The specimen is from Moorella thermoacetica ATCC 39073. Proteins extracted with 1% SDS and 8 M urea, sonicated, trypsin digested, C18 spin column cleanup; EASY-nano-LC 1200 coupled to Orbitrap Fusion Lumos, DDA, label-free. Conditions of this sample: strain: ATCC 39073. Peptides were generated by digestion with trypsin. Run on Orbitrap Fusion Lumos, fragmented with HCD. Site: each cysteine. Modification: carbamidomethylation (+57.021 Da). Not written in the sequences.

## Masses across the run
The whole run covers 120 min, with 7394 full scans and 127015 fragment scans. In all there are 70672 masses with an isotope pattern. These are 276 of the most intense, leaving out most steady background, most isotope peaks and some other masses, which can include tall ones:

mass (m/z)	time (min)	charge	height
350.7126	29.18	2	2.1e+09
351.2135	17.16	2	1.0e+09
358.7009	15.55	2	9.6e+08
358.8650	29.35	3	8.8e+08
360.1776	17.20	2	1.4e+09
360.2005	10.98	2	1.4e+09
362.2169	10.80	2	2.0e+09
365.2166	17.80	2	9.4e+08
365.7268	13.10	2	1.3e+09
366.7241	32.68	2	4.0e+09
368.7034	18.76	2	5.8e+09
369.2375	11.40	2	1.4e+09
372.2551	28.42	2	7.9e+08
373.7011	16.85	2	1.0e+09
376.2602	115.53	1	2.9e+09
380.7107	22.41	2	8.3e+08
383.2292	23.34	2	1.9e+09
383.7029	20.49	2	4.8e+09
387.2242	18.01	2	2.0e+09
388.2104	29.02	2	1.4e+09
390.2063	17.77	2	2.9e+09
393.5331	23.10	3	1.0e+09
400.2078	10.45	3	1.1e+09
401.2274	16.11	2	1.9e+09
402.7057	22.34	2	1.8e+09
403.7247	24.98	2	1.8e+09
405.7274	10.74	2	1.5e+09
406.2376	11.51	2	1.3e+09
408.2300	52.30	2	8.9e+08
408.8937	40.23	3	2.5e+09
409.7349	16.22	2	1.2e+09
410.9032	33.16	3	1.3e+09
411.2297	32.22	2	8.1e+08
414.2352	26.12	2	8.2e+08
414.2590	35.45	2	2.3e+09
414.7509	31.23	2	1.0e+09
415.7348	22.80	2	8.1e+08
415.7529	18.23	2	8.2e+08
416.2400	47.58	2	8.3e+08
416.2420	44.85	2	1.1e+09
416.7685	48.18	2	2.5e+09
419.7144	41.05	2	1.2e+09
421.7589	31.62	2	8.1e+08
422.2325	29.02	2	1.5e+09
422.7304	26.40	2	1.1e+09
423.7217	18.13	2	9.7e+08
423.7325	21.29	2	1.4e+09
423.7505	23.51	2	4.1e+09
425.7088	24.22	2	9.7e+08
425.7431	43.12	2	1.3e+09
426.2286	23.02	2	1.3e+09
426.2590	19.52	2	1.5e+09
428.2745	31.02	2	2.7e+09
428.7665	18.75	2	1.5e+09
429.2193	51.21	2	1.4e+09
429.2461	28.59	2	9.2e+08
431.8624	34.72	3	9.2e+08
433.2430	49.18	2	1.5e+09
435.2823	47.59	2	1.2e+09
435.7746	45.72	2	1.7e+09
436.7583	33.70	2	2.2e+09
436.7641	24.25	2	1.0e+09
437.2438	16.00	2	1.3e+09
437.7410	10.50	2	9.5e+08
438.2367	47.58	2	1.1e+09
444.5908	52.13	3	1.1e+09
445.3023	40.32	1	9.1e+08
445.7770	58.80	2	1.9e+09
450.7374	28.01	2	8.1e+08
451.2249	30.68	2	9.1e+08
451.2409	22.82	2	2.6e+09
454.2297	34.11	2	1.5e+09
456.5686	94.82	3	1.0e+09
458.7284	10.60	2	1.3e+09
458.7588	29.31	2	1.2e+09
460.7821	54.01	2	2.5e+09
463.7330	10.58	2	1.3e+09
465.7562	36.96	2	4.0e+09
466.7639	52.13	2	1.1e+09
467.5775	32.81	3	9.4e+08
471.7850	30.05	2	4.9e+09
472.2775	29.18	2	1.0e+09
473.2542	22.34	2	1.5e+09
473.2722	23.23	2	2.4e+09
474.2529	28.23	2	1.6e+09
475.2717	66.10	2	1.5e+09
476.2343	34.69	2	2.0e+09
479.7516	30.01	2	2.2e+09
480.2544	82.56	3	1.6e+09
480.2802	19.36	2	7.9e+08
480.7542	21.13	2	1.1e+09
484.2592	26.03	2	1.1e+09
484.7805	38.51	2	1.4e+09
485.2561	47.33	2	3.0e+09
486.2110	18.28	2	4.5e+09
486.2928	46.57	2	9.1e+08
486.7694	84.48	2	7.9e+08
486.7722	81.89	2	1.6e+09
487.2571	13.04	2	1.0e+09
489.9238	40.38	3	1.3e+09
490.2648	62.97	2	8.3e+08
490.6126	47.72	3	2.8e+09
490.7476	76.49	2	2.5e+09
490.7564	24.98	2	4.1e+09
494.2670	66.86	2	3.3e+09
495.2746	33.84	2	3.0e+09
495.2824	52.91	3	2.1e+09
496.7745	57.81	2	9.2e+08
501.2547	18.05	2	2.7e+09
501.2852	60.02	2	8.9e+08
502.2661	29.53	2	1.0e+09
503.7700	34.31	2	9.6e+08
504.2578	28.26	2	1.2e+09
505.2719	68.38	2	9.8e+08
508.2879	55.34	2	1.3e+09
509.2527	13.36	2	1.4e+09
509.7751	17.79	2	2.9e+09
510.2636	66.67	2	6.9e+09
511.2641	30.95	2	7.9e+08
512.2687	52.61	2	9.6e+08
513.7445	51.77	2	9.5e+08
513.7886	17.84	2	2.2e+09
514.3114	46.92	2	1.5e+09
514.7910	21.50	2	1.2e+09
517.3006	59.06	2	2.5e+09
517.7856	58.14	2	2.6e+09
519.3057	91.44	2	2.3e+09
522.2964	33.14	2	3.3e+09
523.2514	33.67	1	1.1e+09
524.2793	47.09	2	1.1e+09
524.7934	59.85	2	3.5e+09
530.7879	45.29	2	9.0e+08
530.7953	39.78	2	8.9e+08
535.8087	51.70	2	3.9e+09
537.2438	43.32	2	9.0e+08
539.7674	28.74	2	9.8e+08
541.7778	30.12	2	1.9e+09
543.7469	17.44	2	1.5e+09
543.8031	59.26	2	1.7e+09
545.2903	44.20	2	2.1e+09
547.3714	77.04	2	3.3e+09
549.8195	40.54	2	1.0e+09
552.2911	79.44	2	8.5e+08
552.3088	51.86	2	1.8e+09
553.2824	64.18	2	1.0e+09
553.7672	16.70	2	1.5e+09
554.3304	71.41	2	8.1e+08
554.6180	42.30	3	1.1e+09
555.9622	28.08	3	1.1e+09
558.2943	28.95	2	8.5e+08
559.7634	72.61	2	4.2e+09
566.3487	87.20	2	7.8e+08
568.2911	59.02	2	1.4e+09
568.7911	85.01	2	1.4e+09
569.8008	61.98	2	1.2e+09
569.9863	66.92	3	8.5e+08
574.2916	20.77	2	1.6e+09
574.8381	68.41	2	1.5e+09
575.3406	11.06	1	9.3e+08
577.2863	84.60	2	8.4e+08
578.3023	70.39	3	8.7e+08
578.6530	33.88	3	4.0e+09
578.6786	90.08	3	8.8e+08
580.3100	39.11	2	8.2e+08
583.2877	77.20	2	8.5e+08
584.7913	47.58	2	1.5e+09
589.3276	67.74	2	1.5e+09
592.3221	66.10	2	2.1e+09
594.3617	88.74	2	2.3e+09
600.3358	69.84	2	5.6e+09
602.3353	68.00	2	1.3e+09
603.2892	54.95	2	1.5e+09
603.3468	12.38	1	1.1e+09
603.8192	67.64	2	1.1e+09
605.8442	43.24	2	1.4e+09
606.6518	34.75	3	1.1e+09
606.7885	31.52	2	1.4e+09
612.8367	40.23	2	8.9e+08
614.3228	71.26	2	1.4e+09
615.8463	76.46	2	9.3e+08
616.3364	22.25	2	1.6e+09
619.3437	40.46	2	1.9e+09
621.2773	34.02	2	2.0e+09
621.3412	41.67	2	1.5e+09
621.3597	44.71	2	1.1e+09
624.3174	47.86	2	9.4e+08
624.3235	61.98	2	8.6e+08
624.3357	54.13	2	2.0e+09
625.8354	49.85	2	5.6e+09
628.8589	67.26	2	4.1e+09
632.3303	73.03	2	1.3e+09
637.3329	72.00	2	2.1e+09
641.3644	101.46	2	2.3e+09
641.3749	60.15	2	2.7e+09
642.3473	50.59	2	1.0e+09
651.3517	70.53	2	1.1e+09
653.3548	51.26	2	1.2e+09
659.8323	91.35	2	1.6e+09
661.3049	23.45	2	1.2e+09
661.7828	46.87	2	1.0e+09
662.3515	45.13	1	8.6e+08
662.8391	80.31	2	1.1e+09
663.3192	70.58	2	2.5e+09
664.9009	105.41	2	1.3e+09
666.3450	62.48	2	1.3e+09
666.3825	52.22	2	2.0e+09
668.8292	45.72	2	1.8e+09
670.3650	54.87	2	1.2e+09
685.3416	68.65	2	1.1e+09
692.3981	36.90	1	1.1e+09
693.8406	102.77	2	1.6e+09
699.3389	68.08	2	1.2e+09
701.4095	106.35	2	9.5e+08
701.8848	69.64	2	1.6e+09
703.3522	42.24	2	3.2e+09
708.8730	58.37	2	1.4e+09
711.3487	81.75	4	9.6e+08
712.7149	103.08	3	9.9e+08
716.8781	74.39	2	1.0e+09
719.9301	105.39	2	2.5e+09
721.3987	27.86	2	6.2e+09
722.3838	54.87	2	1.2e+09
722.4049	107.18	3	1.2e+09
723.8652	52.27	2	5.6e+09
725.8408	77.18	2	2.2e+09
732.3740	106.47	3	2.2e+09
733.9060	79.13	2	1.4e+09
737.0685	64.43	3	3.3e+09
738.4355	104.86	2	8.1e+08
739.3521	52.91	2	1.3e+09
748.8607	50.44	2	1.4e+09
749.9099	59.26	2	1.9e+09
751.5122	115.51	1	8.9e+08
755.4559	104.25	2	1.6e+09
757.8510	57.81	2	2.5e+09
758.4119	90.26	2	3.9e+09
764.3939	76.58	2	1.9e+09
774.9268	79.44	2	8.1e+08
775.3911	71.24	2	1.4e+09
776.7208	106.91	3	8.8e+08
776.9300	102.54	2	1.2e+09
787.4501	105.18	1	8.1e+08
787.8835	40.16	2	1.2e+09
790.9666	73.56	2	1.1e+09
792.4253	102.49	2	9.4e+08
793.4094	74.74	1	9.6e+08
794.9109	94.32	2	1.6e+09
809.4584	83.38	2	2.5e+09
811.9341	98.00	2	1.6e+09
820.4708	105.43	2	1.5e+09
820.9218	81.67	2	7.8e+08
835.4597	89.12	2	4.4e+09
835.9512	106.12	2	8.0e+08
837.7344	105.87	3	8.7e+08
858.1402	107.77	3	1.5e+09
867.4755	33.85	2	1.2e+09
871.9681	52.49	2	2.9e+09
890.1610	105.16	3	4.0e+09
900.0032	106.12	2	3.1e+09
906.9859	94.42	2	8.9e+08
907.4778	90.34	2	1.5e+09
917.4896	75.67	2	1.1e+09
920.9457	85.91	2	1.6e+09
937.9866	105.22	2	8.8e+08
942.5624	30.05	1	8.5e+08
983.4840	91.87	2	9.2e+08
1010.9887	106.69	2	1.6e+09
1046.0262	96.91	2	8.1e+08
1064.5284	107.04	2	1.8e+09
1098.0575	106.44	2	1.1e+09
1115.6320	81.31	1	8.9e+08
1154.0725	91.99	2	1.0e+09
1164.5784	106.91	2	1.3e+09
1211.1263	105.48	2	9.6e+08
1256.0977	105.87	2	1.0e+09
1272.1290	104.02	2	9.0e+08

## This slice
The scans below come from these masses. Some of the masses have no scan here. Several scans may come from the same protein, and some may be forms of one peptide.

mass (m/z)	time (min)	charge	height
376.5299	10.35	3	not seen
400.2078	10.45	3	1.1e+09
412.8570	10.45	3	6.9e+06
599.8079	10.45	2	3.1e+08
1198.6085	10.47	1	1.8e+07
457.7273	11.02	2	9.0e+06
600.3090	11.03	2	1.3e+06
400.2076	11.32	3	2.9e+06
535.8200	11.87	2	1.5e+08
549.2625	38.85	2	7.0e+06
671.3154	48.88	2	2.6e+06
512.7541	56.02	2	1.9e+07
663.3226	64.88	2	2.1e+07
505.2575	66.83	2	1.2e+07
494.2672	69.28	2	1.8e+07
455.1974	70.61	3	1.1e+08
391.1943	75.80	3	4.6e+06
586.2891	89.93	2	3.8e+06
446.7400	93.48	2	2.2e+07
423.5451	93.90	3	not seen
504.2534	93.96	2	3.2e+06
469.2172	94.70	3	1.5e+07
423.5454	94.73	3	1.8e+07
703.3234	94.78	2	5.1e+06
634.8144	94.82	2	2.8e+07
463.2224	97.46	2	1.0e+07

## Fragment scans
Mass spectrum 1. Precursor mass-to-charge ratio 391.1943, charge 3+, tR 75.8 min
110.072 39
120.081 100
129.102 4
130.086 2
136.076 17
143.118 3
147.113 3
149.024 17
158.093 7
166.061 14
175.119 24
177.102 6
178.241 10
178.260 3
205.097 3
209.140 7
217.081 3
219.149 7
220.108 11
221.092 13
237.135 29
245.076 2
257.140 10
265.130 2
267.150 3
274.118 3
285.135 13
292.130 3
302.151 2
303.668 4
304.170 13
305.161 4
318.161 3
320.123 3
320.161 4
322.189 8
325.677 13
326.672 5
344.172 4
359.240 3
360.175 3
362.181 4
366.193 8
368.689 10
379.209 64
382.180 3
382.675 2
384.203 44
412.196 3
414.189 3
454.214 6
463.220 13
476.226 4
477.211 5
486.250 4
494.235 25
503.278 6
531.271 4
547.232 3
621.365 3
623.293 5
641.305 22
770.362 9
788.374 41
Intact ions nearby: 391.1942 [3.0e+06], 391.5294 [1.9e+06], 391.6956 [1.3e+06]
Best hit: FVHFFDGFR (almost certain)
Source protein: Pyruvate:ferredoxin oxidoreductase (Moth_0064, Q2RMD6)
Peaks accounted for:
mz,ion
175.119,y1
322.189,y2
379.209,y3
494.235,y4
641.305,y5
788.374,y6
463.220,y7++
384.203,b3
531.271,b4
158.093,y1-NH3
305.161,y2-NH3
362.181,y3-NH3
476.226,y4-H2O
477.211,y4-NH3
623.293,y5-H2O
770.362,y6-H2O
454.214,y7-H2O++
366.193,b3-H2O
219.149,a2
503.278,a4
177.102,internal GF-CO
205.097,internal GF
209.140,internal VH-CO
237.135,internal VH
257.140,internal HF-CO
285.135,internal HF
320.123,internal FDG
547.232,internal HFFD
110.072,H immonium
120.081,F immonium

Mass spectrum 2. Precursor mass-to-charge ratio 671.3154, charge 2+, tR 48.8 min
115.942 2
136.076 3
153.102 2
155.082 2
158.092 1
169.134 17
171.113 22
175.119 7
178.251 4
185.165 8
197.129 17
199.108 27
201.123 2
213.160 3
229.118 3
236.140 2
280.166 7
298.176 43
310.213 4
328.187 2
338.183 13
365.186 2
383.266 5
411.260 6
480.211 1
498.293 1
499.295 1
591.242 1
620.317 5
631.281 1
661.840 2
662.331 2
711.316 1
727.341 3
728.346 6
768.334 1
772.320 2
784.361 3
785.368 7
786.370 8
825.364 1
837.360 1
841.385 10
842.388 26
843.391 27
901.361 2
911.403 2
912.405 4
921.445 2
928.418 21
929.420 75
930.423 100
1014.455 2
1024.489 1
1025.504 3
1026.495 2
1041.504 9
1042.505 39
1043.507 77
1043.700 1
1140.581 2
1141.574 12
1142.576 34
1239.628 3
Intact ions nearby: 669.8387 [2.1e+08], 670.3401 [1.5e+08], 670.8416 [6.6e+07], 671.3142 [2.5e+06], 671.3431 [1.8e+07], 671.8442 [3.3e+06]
Best hit: IDVIEYEDM(ox)AK (highly likely)
Source protein: Pyruvate:ferredoxin oxidoreductase (Moth_0064, Q2RMD6)
Peaks accounted for:
mz,ion
365.186,y3
480.211,y4
772.320,y6
901.361,y7
1014.455,y8
229.118,b2
328.187,b3
591.242,y5-H2O
837.360,y7-CH4SO
201.123,a2
136.076,Y immonium

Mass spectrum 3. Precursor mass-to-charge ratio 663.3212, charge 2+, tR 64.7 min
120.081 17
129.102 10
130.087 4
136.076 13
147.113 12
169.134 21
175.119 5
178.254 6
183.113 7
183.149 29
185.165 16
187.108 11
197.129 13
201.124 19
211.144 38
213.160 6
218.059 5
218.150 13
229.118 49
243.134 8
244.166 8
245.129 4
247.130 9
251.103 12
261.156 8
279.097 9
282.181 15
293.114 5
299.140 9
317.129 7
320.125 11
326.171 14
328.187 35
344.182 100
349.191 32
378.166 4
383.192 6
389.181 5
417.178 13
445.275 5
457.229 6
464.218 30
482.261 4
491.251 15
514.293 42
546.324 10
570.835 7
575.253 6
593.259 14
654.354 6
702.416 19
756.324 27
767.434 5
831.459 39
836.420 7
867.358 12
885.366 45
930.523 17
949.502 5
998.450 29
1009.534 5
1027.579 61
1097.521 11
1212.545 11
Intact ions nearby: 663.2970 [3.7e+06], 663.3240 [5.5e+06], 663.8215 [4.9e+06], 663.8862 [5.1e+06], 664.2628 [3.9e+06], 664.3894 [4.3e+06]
Against scan 2, this peptide measures about 15.99 Da lighter. Shared peaks include that scan's b2 and b3. Moved by the same mass: that scan's y3 to 349.191, y4 to 464.218, y6 to 756.324, y7 to 885.366, y8 to 998.450.
Best hit: IDVIEYEDMAK (almost certain)
Source protein: Pyruvate:ferredoxin oxidoreductase (Moth_0064, Q2RMD6)
Peaks accounted for:
mz,ion
147.113,y1
218.150,y2
349.191,y3
464.218,y4
593.259,y5
756.324,y6
885.366,y7
998.450,y8
1097.521,y9
1212.545,y10
229.118,b2
328.187,b3
129.102,y1-H2O
130.087,y1-NH3
575.253,y5-H2O
867.358,y7-H2O
201.124,a2
457.229,internal DVIE
136.076,Y immonium
Looks chimeric with: VSLPVEGVTALNK/2 at m/z 663.88, with b2 187.108, y2 261.156, y4 445.275, y5 546.324, y7 702.416, y8 831.459, y9 930.523, y10 1027.579

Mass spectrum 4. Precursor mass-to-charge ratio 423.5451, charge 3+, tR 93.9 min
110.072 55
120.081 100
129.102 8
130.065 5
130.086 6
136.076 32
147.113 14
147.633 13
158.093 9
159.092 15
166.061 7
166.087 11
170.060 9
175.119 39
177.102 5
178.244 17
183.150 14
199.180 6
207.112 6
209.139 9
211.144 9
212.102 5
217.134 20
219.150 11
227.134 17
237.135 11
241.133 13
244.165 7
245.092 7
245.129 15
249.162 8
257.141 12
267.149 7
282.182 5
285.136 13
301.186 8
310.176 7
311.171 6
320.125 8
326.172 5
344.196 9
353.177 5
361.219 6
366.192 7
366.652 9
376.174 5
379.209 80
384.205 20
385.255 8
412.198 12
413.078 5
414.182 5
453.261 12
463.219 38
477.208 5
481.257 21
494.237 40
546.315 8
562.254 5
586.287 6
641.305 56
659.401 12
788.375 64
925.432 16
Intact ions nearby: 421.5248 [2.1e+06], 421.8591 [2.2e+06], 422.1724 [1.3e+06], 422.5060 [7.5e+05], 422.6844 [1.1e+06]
Against scan 1, this peptide measures about 97.05 Da heavier. Recurring here: scan 1's y1, y3, y4, y5, y6 and y7++. Shifted by that mass: scan 1's b3 to 481.257 (b4 here).
Best hit: PFVHFFDGFR (almost certain)
Source protein: Pyruvate:ferredoxin oxidoreductase (Moth_0064, Q2RMD6)
Peaks accounted for:
mz,ion
175.119,y1
379.209,y3
494.237,y4
641.305,y5
788.375,y6
925.432,y7
463.219,y7++
586.287,y9++
245.129,b2
344.196,b3
481.257,b4
241.133,b4++
158.093,y1-NH3
477.208,y4-NH3
217.134,a2
453.261,a4
209.139,internal VH-CO
237.135,internal VH
257.141,internal HF-CO
285.136,internal HF
320.125,internal FDG
384.205,internal FVH
110.072,H immonium
120.081,F immonium

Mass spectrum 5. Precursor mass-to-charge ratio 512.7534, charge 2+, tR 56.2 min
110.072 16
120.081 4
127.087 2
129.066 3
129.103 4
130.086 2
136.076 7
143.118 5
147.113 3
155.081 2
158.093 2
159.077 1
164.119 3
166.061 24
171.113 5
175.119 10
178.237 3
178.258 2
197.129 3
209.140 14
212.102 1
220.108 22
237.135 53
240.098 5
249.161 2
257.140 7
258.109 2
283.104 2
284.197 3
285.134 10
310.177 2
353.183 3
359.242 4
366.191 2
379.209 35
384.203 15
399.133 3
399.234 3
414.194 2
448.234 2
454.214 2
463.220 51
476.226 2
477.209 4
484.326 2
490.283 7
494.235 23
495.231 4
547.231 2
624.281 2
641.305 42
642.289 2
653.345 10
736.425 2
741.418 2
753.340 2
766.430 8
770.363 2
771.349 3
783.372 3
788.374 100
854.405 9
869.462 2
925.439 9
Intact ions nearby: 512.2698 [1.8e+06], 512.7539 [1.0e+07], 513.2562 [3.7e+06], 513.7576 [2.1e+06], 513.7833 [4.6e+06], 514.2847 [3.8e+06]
Compared with scan 1, this peptide measures about 147.07 Da lighter. The peaks in common include scan 1's y1, y3, y4, y5, y6 and y7++. Moved by the same mass: scan 1's b3 to 237.135 (b2 here), b4 to 384.203 (b3 here).
Best hit: VHFFDGFR (almost certain)
Source protein: Pyruvate:ferredoxin oxidoreductase (Moth_0064, Q2RMD6)
Peaks accounted for:
mz,ion
175.119,y1
379.209,y3
494.235,y4
641.305,y5
788.374,y6
925.439,y7
463.220,y7++
237.135,b2
384.203,b3
158.093,y1-NH3
476.226,y4-H2O
477.209,y4-NH3
624.281,y5-NH3
770.363,y6-H2O
771.349,y6-NH3
454.214,y7-H2O++
366.191,b3-H2O
209.140,a2
257.140,internal HF-CO
285.134,internal HF
547.231,internal HFFD
110.072,H immonium
120.081,F immonium

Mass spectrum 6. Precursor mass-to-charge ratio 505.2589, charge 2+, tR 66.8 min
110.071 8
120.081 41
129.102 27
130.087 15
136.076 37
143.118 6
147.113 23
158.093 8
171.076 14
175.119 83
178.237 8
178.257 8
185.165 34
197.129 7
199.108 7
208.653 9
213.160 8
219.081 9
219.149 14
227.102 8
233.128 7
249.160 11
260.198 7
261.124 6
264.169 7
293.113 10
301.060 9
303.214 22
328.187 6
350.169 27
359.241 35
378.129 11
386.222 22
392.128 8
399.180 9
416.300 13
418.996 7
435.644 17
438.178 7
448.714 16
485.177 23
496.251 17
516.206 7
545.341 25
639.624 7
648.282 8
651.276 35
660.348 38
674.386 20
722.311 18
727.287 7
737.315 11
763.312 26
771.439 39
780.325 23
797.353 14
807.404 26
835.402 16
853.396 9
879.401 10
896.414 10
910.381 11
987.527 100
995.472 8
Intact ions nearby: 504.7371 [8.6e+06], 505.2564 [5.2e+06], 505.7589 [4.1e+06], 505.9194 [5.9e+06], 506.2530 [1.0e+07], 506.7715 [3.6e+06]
Best hit: LVDWDAIR + a sodium ion in place of a proton (+21.982 Da) (site open) (highly likely)
Source protein: Pyruvate:ferredoxin oxidoreductase (Moth_0064, Q2RMD6)
Peaks accounted for:
mz,ion
175.119,y1
359.241,y3
660.348,y5
797.353,y6
399.180,y6++
448.714,y7++
213.160,b2
350.169,b3
651.276,b5
722.311,b6
835.402,b7
158.093,y1-NH3
780.325,y6-NH3
879.401,y7-NH3
185.165,a2
807.404,a7
496.251,precursor-H2O++

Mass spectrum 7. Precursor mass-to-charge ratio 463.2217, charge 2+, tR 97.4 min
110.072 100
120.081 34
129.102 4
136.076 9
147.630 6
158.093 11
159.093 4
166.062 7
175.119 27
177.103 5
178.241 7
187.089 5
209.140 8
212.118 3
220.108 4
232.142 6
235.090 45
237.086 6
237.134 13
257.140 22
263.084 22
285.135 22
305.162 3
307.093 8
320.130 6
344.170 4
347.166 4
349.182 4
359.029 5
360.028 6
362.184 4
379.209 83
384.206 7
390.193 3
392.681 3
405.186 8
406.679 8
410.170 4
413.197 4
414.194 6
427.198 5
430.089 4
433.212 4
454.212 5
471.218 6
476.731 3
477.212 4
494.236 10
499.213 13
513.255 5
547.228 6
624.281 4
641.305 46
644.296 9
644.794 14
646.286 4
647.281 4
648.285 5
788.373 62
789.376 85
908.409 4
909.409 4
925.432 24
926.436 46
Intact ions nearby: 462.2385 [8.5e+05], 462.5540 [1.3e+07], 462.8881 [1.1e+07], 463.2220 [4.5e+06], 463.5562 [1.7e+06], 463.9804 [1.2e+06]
Compared with scan 5, this peptide measures about 99.06 Da lighter. Recurring here: scan 5's y1, y3, y4, y5 and y6. Shifted by that mass: scan 5's b3 to 285.135 (b2 here).
Best hit: HFFDGFR (almost certain)
Source protein: Pyruvate:ferredoxin oxidoreductase (Moth_0064, Q2RMD6)
Peaks accounted for:
mz,ion
175.119,y1
379.209,y3
494.236,y4
641.305,y5
788.373,y6
285.135,b2
547.228,b4
158.093,y1-NH3
305.162,y2-NH3
362.184,y3-NH3
477.212,y4-NH3
624.281,y5-NH3
414.194,b3-H2O
257.140,a2
454.212,precursor-H2O++
925.432,precursor
410.170,internal FFD
110.072,H immonium
120.081,F immonium

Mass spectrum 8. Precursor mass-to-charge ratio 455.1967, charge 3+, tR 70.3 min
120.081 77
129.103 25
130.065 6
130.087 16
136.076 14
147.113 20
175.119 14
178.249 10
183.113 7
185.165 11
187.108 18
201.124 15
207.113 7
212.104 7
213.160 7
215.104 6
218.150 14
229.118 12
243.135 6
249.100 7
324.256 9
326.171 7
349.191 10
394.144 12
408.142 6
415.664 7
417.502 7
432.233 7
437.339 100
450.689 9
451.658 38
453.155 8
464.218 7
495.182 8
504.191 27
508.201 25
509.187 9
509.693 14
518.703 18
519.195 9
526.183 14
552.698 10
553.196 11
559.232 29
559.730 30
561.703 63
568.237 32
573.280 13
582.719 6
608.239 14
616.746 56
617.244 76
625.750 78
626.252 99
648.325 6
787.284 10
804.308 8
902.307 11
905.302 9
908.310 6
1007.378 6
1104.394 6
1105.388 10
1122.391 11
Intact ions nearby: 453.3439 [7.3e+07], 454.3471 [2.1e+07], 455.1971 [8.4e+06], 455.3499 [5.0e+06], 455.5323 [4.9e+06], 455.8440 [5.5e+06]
Compared with scan 3, this peptide measures about 37.94 Da heavier. The peaks in common include that scan's b2, y1, y2, y3 and y4.
Best hit: IDVIEYEDMAK with a calcium ion in place of two protons (+37.947 Da) (unlocalised) (highly likely)
Source protein: Pyruvate:ferredoxin oxidoreductase (Moth_0064, Q2RMD6)
Peaks accounted for:
mz,ion
147.113,y1
218.150,y2
349.191,y3
464.218,y4
518.703,y8++
568.237,y9++
625.750,y10++
417.502,y10+++
229.118,b2
129.103,y1-H2O
130.087,y1-NH3
905.302,y7-H2O
453.155,y7-H2O++
509.693,y8-H2O++
559.232,y9-H2O++
616.746,y10-H2O++
201.124,a2
136.076,Y immonium
559.730,y9-H2O++ isotope
617.244,y10-H2O++ isotope
626.252,y10++ isotope

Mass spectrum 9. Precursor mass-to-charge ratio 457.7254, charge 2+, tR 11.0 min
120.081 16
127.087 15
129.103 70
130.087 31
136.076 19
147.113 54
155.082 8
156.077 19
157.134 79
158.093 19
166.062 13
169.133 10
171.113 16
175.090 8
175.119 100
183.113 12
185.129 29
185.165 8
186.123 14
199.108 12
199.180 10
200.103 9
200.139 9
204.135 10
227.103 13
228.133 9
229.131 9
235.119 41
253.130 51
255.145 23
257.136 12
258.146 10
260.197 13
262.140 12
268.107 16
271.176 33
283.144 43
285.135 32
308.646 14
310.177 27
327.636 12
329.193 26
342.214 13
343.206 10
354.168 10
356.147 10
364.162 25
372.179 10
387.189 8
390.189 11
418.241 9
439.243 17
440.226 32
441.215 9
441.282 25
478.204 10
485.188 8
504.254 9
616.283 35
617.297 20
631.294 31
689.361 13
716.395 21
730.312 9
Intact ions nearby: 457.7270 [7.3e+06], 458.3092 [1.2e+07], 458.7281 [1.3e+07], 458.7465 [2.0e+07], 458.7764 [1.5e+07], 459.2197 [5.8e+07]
Best hit: ALNPEHPH (more likely than not)
Source protein: Pyruvate:ferredoxin oxidoreductase (Moth_0064, Q2RMD6), if the peptide is right
Peaks accounted for:
mz,ion
156.077,y1
253.130,y2
390.189,y3
616.283,y5
308.646,y5++
185.129,b2
235.119,y2-H2O
372.179,y3-H2O
157.134,a2
271.176,a3
364.162,internal PEH
478.204,internal NPEH

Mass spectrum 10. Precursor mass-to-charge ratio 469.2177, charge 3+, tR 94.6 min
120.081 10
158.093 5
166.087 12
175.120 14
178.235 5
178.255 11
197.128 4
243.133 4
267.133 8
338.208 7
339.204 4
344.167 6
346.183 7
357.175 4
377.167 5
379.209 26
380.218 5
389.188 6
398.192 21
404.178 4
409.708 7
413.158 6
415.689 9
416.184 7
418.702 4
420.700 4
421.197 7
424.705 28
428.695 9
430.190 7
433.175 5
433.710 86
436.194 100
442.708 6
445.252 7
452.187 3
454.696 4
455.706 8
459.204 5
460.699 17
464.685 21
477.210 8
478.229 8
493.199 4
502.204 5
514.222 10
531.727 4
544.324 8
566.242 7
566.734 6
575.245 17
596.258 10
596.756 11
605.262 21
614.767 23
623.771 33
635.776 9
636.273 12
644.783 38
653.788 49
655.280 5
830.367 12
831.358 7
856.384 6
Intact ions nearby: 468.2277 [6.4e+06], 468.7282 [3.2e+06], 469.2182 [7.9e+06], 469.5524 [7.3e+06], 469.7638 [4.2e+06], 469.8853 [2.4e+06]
Relative to scan 4, the neutral mass is about 137.02 Da heavier. Recurring here: scan 4's y1 and y3. Moved by the same mass, divided by the ion's charge: scan 4's y7++ to 531.727 (y8++ here).
Best hit: VPFVHFFDGFR and a calcium ion in place of two protons (+37.947 Da), position not fixed by the fragments (highly likely)
Source protein: Pyruvate:ferredoxin oxidoreductase (Moth_0064, Q2RMD6)
Peaks accounted for:
mz,ion
175.120,y1
379.209,y3
531.727,y8++
605.262,y9++
653.788,y10++
436.194,y10+++
197.128,b2
514.222,b8++
158.093,y1-NH3
596.258,y9-H2O++
644.783,y10-H2O++
120.081,F immonium
596.756,y9-H2O++ isotope

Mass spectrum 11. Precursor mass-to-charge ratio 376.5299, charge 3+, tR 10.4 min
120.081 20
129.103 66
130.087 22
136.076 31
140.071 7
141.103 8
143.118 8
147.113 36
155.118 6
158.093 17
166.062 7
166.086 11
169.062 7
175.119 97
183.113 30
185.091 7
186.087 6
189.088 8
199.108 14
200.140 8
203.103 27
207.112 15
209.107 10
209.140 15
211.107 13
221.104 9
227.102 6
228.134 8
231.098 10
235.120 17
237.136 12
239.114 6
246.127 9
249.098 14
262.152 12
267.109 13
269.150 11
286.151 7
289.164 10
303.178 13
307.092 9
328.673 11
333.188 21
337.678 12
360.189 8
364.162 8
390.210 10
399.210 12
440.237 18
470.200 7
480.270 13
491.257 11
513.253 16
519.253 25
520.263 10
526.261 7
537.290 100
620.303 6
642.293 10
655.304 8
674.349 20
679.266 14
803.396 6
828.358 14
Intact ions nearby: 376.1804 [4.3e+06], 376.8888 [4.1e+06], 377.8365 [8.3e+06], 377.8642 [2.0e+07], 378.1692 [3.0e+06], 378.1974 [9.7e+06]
Best hit: LNPEHPHQR (almost certain)
Source protein: Pyruvate:ferredoxin oxidoreductase (Moth_0064, Q2RMD6)
Peaks accounted for:
mz,ion
175.119,y1
303.178,y2
440.237,y3
537.290,y4
269.150,y4++
674.349,y5
337.678,y5++
803.396,y6
228.134,b2
158.093,y1-NH3
286.151,y2-NH3
520.263,y4-NH3
211.107,b2-NH3
200.140,a2
364.162,internal PEH

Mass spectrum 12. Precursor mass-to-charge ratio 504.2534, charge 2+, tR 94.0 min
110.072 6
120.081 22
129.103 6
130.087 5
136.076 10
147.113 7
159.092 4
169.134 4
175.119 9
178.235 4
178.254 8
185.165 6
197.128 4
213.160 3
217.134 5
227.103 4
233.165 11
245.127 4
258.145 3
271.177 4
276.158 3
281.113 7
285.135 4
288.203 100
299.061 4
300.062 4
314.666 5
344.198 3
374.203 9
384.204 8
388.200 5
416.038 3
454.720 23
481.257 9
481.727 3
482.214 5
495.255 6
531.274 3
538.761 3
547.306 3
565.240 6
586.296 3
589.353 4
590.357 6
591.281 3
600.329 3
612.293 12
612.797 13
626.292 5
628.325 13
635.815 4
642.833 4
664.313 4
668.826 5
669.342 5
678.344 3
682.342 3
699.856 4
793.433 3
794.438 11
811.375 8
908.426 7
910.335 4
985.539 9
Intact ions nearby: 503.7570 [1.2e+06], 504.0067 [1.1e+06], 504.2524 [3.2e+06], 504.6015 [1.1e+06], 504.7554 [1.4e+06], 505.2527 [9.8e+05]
Best hit: VPFVHFFD (almost certain)
Source protein: Pyruvate:ferredoxin oxidoreductase (Moth_0064, Q2RMD6)
Peaks accounted for:
mz,ion
281.113,y2
565.240,y4
664.313,y5
811.375,y6
908.426,y7
454.720,y7++
197.128,b2
344.198,b3
169.134,a2
495.255,precursor-H2O++
384.204,internal FVH
481.257,internal PFVH
531.274,internal FVHF
628.325,internal PFVHF
110.072,H immonium
120.081,F immonium

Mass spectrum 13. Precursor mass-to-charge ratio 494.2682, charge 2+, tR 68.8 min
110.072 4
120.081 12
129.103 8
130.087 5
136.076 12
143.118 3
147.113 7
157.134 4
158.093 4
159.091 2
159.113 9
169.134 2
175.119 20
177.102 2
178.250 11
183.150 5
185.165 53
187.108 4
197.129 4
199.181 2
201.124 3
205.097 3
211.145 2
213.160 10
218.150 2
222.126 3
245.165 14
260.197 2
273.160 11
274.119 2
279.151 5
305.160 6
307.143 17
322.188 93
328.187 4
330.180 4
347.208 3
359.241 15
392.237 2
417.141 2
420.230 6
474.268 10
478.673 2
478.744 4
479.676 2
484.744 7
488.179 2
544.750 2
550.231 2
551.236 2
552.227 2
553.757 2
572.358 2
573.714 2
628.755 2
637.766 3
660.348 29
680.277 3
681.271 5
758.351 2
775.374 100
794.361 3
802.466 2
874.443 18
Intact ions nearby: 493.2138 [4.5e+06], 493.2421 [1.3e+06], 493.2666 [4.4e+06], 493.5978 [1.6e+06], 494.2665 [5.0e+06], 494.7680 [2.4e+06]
Compared with scan 6, the neutral mass is about 21.98 Da lighter. Shared peaks include scan 6's b2, y1, y3 and y5. Shifted by that mass: that scan's b3 to 328.187, y6 to 775.374.
Best hit: LVDWDAIR (almost certain)
Source protein: Pyruvate:ferredoxin oxidoreductase (Moth_0064, Q2RMD6)
Peaks accounted for:
mz,ion
175.119,y1
359.241,y3
474.268,y4
660.348,y5
775.374,y6
874.443,y7
213.160,b2
328.187,b3
158.093,y1-NH3
758.351,y6-NH3
185.165,a2
417.141,internal DWD
488.179,internal DWDA
159.091,W immonium

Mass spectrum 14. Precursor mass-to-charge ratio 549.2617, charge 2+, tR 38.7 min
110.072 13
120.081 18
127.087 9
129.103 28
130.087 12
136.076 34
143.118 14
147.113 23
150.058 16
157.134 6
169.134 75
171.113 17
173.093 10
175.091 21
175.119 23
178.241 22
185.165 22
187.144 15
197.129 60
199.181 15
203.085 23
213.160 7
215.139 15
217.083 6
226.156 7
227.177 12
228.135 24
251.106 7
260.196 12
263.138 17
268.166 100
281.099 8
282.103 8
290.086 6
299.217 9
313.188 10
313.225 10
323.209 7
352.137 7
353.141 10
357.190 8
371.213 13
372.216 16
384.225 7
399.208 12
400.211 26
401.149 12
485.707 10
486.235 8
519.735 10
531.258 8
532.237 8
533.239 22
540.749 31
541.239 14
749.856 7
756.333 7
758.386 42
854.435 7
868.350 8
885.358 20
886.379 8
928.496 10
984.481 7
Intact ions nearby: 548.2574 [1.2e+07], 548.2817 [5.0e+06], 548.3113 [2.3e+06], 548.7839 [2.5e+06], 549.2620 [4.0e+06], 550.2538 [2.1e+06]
Against scan 3, the neutral mass is about 228.12 Da lighter. Recurring here: that scan's y1, y6 and y7.
Best hit: VIEYEDMAK (about even)
Source protein: Pyruvate:ferredoxin oxidoreductase (Moth_0064, Q2RMD6), if the peptide is right
Peaks accounted for:
mz,ion
147.113,y1
756.333,y6
885.358,y7
213.160,b2
129.103,y1-H2O
130.087,y1-NH3
868.350,y7-NH3
185.165,a2
540.749,precursor-NH3++
136.076,Y immonium

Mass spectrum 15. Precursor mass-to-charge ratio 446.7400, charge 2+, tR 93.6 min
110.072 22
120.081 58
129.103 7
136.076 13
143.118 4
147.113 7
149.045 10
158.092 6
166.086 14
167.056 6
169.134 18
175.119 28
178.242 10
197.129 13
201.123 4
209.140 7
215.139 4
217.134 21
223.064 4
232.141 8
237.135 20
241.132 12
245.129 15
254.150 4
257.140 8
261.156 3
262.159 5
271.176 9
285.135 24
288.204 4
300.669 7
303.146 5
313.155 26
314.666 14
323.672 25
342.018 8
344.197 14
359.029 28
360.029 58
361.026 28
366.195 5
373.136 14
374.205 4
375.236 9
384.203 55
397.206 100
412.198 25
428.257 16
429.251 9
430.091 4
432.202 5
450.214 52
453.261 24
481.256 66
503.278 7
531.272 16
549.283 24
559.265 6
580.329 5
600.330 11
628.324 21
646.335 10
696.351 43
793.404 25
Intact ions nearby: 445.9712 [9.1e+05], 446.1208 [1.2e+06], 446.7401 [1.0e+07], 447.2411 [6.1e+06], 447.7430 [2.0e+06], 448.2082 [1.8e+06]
Relative to scan 12, this peptide measures about 115.03 Da lighter. Shared peaks include that scan's b2 and b3. Moved by the same mass: that scan's y2 to 166.086 (y1 here), y4 to 450.214 (y3 here), y5 to 549.283 (y4 here), y6 to 696.351 (y5 here), y7 to 793.404 (y6 here).
Best hit: VPFVHFF (almost certain)
Source protein: Pyruvate:ferredoxin oxidoreductase (Moth_0064, Q2RMD6)
Peaks accounted for:
mz,ion
166.086,y1
313.155,y2
450.214,y3
549.283,y4
696.351,y5
793.404,y6
397.206,y6++
197.129,b2
344.197,b3
580.329,b5
432.202,y3-H2O
531.272,y4-H2O
169.134,a2
384.203,internal FVH
481.256,internal PFVH
628.324,internal PFVHF
110.072,H immonium
120.081,F immonium

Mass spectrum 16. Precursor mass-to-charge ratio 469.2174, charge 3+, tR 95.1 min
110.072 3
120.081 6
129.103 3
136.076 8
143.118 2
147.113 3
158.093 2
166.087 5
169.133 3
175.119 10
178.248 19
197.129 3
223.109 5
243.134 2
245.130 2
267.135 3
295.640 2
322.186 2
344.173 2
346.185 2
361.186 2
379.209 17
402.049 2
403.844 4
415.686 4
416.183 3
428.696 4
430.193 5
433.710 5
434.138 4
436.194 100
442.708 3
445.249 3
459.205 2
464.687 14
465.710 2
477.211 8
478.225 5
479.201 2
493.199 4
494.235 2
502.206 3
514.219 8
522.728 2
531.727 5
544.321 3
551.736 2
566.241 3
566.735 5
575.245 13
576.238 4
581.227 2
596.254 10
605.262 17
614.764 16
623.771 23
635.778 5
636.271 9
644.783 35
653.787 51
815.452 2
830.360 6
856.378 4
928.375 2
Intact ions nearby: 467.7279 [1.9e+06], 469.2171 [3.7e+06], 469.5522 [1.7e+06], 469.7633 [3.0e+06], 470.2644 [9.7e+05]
Same precursor as scan 10 and at about the same time. Shared peaks include scan 10's b2, b8++, y1, y3, y8++, y9++, y10++ and y10+++.
Best hit: VPFVHFFDGFR, carrying a calcium ion in place of two protons (+37.947 Da) at an undetermined site (highly likely)
Source protein: Pyruvate:ferredoxin oxidoreductase (Moth_0064, Q2RMD6)
Peaks accounted for:
mz,ion
175.119,y1
322.186,y2
379.209,y3
531.727,y8++
605.262,y9++
403.844,y9+++
653.787,y10++
436.194,y10+++
197.129,b2
514.219,b8++
158.093,y1-NH3
596.254,y9-H2O++
644.783,y10-H2O++
169.133,a2
110.072,H immonium
120.081,F immonium

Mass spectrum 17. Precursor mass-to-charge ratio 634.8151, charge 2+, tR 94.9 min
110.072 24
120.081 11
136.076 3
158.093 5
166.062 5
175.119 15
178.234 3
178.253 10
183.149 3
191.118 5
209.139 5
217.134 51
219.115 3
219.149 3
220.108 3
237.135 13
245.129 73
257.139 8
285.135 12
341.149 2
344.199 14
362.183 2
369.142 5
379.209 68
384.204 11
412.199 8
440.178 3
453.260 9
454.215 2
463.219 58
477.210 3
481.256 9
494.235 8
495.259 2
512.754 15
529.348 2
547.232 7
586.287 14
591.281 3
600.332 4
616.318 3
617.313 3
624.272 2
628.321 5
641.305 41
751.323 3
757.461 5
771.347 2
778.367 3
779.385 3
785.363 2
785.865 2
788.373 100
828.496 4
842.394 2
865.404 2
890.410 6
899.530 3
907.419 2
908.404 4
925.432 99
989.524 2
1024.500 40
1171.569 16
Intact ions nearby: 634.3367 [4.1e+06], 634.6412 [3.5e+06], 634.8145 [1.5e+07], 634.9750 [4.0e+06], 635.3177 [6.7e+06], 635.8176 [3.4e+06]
Same neutral mass as scan 4, at another charge. The peaks in common include that scan's y1, y3, y4, y5, y6, y7, y7++ and y9++.
Best hit: PFVHFFDGFR (almost certain)
Source protein: Pyruvate:ferredoxin oxidoreductase (Moth_0064, Q2RMD6)
Peaks accounted for:
mz,ion
175.119,y1
379.209,y3
494.235,y4
641.305,y5
788.373,y6
925.432,y7
463.219,y7++
1024.500,y8
512.754,y8++
1171.569,y9
586.287,y9++
245.129,b2
344.199,b3
481.256,b4
628.321,b5
158.093,y1-NH3
362.183,y3-NH3
477.210,y4-NH3
624.272,y5-NH3
771.347,y6-NH3
907.419,y7-H2O
908.404,y7-NH3
454.215,y7-H2O++
217.134,a2
453.260,a4
600.332,a5
209.139,internal VH-CO
237.135,internal VH
257.139,internal HF-CO
285.135,internal HF
384.204,internal FVH
547.232,internal HFFD
110.072,H immonium
120.081,F immonium

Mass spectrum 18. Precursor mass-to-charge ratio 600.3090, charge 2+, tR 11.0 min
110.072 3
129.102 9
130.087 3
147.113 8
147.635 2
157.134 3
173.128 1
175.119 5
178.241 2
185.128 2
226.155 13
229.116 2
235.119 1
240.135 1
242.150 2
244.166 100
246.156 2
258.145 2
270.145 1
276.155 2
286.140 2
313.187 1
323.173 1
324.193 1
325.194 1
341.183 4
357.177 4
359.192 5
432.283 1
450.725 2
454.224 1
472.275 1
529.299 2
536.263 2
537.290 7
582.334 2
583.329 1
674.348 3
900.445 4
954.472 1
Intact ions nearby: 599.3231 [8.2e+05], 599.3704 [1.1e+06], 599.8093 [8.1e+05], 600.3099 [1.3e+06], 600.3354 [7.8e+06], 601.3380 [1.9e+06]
Best hit: ALNPEHPHQR picked at isotope +1 (more likely than not)
Source protein: Pyruvate:ferredoxin oxidoreductase (Moth_0064, Q2RMD6), if the peptide is right
Peaks accounted for:
mz,ion
175.119,y1
537.290,y4
674.348,y5
900.445,y7
450.725,y7++
185.128,b2
157.134,a2
110.072,H immonium

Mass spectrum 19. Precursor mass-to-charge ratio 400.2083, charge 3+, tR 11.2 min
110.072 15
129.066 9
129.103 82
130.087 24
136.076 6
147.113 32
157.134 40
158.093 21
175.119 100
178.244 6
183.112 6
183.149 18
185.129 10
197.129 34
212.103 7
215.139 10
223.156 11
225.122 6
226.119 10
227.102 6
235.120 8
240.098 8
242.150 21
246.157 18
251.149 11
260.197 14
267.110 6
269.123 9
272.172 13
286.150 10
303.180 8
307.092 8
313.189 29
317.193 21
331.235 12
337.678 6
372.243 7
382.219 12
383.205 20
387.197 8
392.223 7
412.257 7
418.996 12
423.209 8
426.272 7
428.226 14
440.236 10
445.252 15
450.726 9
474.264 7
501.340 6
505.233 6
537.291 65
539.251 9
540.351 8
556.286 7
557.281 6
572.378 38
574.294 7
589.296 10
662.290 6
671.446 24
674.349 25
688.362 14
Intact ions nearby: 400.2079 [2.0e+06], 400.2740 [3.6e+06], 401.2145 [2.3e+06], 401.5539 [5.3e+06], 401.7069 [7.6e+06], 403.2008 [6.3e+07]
Relative to scan 11, this peptide measures about 71.04 Da heavier. Shared peaks include scan 11's y1, y2, y3, y4, y5 and y5++.
Best hit: ALNPEHPHQR (almost certain)
Source protein: Pyruvate:ferredoxin oxidoreductase (Moth_0064, Q2RMD6)
Peaks accounted for:
mz,ion
175.119,y1
303.180,y2
440.236,y3
537.291,y4
674.349,y5
337.678,y5++
450.726,y7++
185.129,b2
158.093,y1-NH3
286.150,y2-NH3
423.209,y3-NH3
157.134,a2
110.072,H immonium
Looks chimeric with: KVAAVAIK/2 at m/z 400.27, with y1 147.113, y2 260.197, y3 331.235, y5 501.340, b6 540.351, y6 572.378, y7 671.446

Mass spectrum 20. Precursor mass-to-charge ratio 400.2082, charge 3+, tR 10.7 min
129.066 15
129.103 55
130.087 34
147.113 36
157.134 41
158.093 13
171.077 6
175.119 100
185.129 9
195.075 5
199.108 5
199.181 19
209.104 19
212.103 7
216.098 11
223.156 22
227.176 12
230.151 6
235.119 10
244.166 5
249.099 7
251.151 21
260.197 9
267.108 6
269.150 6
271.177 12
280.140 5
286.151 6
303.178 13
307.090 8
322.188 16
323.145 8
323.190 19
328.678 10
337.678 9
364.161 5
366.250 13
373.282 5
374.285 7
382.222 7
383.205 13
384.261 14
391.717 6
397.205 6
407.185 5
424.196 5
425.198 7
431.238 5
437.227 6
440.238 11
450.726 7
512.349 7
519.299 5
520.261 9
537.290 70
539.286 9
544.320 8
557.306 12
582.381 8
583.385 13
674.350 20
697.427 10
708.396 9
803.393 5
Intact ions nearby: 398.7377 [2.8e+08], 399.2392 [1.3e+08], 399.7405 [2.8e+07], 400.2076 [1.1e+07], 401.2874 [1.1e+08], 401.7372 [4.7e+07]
The same precursor as scan 19 and at about the same time. Recurring here: that scan's b2, y1, y2, y3, y4, y5, y5++ and y7++.
Best hit: ALNPEHPHQR (almost certain)
Source protein: Pyruvate:ferredoxin oxidoreductase (Moth_0064, Q2RMD6)
Peaks accounted for:
mz,ion
175.119,y1
303.178,y2
440.238,y3
537.290,y4
269.150,y4++
674.350,y5
337.678,y5++
803.393,y6
450.726,y7++
185.129,b2
158.093,y1-NH3
286.151,y2-NH3
520.261,y4-NH3
157.134,a2
271.177,a3
364.161,internal PEH

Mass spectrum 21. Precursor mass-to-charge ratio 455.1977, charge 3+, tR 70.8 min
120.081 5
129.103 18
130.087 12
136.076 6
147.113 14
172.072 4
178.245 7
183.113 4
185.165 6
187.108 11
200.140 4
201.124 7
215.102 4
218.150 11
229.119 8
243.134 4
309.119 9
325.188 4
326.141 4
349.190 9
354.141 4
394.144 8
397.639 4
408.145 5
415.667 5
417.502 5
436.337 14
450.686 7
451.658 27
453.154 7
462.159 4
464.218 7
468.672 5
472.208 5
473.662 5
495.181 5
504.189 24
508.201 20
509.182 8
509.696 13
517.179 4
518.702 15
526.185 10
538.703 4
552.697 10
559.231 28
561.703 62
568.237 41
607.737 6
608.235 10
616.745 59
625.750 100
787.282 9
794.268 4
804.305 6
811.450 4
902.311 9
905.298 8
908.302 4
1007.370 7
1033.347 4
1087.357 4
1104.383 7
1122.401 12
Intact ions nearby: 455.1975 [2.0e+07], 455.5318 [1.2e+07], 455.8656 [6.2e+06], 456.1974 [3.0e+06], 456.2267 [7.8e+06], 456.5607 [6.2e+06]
Same precursor as scan 8 and at about the same time. Recurring here: that scan's y1, y2, y3, y4, y8++, y9++, y10++ and y10+++.
Best hit: IDVIEYEDMAK plus a calcium ion in place of two protons (+37.947 Da), site not determined (highly likely)
Source protein: Pyruvate:ferredoxin oxidoreductase (Moth_0064, Q2RMD6)
Peaks accounted for:
mz,ion
147.113,y1
218.150,y2
349.190,y3
464.218,y4
794.268,y6
397.639,y6++
462.159,y7++
518.702,y8++
568.237,y9++
625.750,y10++
417.502,y10+++
229.119,b2
129.103,y1-H2O
130.087,y1-NH3
200.140,y2-H2O
905.298,y7-H2O
453.154,y7-H2O++
509.696,y8-H2O++
559.231,y9-H2O++
616.745,y10-H2O++
201.124,a2
187.108,internal DV-CO
215.102,internal DV
243.134,internal IE
136.076,Y immonium

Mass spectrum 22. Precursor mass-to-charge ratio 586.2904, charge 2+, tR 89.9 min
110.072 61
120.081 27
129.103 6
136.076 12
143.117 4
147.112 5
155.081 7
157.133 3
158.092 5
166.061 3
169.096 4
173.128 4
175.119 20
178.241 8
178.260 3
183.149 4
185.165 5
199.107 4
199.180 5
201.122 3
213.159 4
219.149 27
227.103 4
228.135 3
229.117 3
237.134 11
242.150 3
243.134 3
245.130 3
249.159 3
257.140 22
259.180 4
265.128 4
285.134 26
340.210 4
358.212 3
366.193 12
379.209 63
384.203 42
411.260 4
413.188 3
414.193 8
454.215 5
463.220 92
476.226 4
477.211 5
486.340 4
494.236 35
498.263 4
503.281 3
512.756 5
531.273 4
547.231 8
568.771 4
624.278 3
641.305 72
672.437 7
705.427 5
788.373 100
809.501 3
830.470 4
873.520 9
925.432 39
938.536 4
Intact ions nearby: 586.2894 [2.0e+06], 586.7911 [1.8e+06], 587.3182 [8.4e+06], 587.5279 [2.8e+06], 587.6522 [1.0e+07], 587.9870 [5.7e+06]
Same neutral mass as scan 1, at another charge, but 14 min later. Shared peaks include that scan's b3, b4, y1, y3, y4, y5, y6 and y7++.
Best hit: FVHFFDGFR (almost certain)
Source protein: Pyruvate:ferredoxin oxidoreductase (Moth_0064, Q2RMD6)
Peaks accounted for:
mz,ion
175.119,y1
379.209,y3
494.236,y4
641.305,y5
788.373,y6
925.432,y7
463.220,y7++
512.756,y8++
384.203,b3
531.273,b4
158.092,y1-NH3
476.226,y4-H2O
477.211,y4-NH3
624.278,y5-NH3
454.215,y7-H2O++
366.193,b3-H2O
219.149,a2
237.134,internal VH
257.140,internal HF-CO
285.134,internal HF
547.231,internal HFFD
110.072,H immonium
120.081,F immonium

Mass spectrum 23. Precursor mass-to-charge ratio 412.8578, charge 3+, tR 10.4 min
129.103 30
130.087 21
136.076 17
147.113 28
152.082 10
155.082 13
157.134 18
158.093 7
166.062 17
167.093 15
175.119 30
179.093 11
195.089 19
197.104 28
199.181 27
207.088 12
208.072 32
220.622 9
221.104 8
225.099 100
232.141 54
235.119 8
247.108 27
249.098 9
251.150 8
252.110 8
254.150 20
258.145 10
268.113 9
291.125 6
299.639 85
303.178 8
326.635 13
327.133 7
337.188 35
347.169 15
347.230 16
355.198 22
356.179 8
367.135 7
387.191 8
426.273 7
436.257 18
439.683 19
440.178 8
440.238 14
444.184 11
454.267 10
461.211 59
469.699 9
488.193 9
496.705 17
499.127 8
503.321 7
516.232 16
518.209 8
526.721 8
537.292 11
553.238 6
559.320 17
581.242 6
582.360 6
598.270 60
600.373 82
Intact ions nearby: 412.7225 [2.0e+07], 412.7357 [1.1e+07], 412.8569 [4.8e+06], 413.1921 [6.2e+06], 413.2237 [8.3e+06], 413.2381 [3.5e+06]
Best hit: ALNPEHPHQR and a calcium ion in place of two protons (+37.947 Da), position not fixed by the fragments (about even)
Source protein: Pyruvate:ferredoxin oxidoreductase (Moth_0064, Q2RMD6), if the peptide is right
Peaks accounted for:
mz,ion
175.119,y1
303.178,y2
440.238,y3
220.622,y3++
537.292,y4
469.699,y7++
526.721,y8++
158.093,y1-NH3
518.209,y8-NH3++
157.134,a2

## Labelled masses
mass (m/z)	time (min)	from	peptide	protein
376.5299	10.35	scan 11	LNPEHPHQR	Moth_0064
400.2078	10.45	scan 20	ALNPEHPHQR	Moth_0064
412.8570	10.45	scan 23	ALNPEHPHQR plus a calcium ion in place of two protons (+37.947 Da), site not determined (only a guess)	Moth_0064, if the peptide is right
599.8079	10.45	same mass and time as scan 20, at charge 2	ALNPEHPHQR	Moth_0064
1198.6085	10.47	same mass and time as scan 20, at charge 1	ALNPEHPHQR	Moth_0064
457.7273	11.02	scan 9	ALNPEHPH (uncertain)	Moth_0064, if the peptide is right
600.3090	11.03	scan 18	ALNPEHPHQR picked at isotope +1 (uncertain)	Moth_0064, if the peptide is right
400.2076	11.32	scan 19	ALNPEHPHQR	Moth_0064
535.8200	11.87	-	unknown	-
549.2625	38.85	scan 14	VIEYEDMAK (uncertain)	Moth_0064, if the peptide is right
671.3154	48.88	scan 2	IDVIEYEDM(ox)AK	Moth_0064
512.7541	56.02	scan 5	VHFFDGFR	Moth_0064
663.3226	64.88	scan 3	IDVIEYEDMAK	Moth_0064
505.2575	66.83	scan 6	LVDWDAIR with a sodium ion in place of a proton (+21.982 Da); the site is not settled	Moth_0064
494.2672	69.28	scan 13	LVDWDAIR	Moth_0064
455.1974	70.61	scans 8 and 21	IDVIEYEDMAK with a calcium ion in place of two protons (+37.947 Da) (unlocalised)	Moth_0064
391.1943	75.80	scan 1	FVHFFDGFR	Moth_0064
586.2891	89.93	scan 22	FVHFFDGFR	Moth_0064
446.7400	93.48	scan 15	VPFVHFF	Moth_0064
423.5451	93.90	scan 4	PFVHFFDGFR	Moth_0064
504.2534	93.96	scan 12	VPFVHFFD	Moth_0064
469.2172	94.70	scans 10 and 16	VPFVHFFDGFR, carrying a calcium ion in place of two protons (+37.947 Da) at an undetermined site	Moth_0064
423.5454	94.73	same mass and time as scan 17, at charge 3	PFVHFFDGFR	Moth_0064
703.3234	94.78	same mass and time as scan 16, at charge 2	VPFVHFFDGFR with a calcium ion in place of two protons (+37.947 Da); the site is not settled	Moth_0064
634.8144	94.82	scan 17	PFVHFFDGFR	Moth_0064
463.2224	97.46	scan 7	HFFDGFR	Moth_0064

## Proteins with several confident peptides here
- Scans 1, 2, 3, 4, 5, 6, 7, 8, 10, 11, 12, 13, 15, 16, 17, 19, 20, 21 and 22: 11 peptides of Pyruvate:ferredoxin oxidoreductase (Moth_0064, Q2RMD6). These scans cover residues 163-173, 181-199 and 205-214 of its 1171 residues. Scans 9, 14, 18 and 23 may belong here too.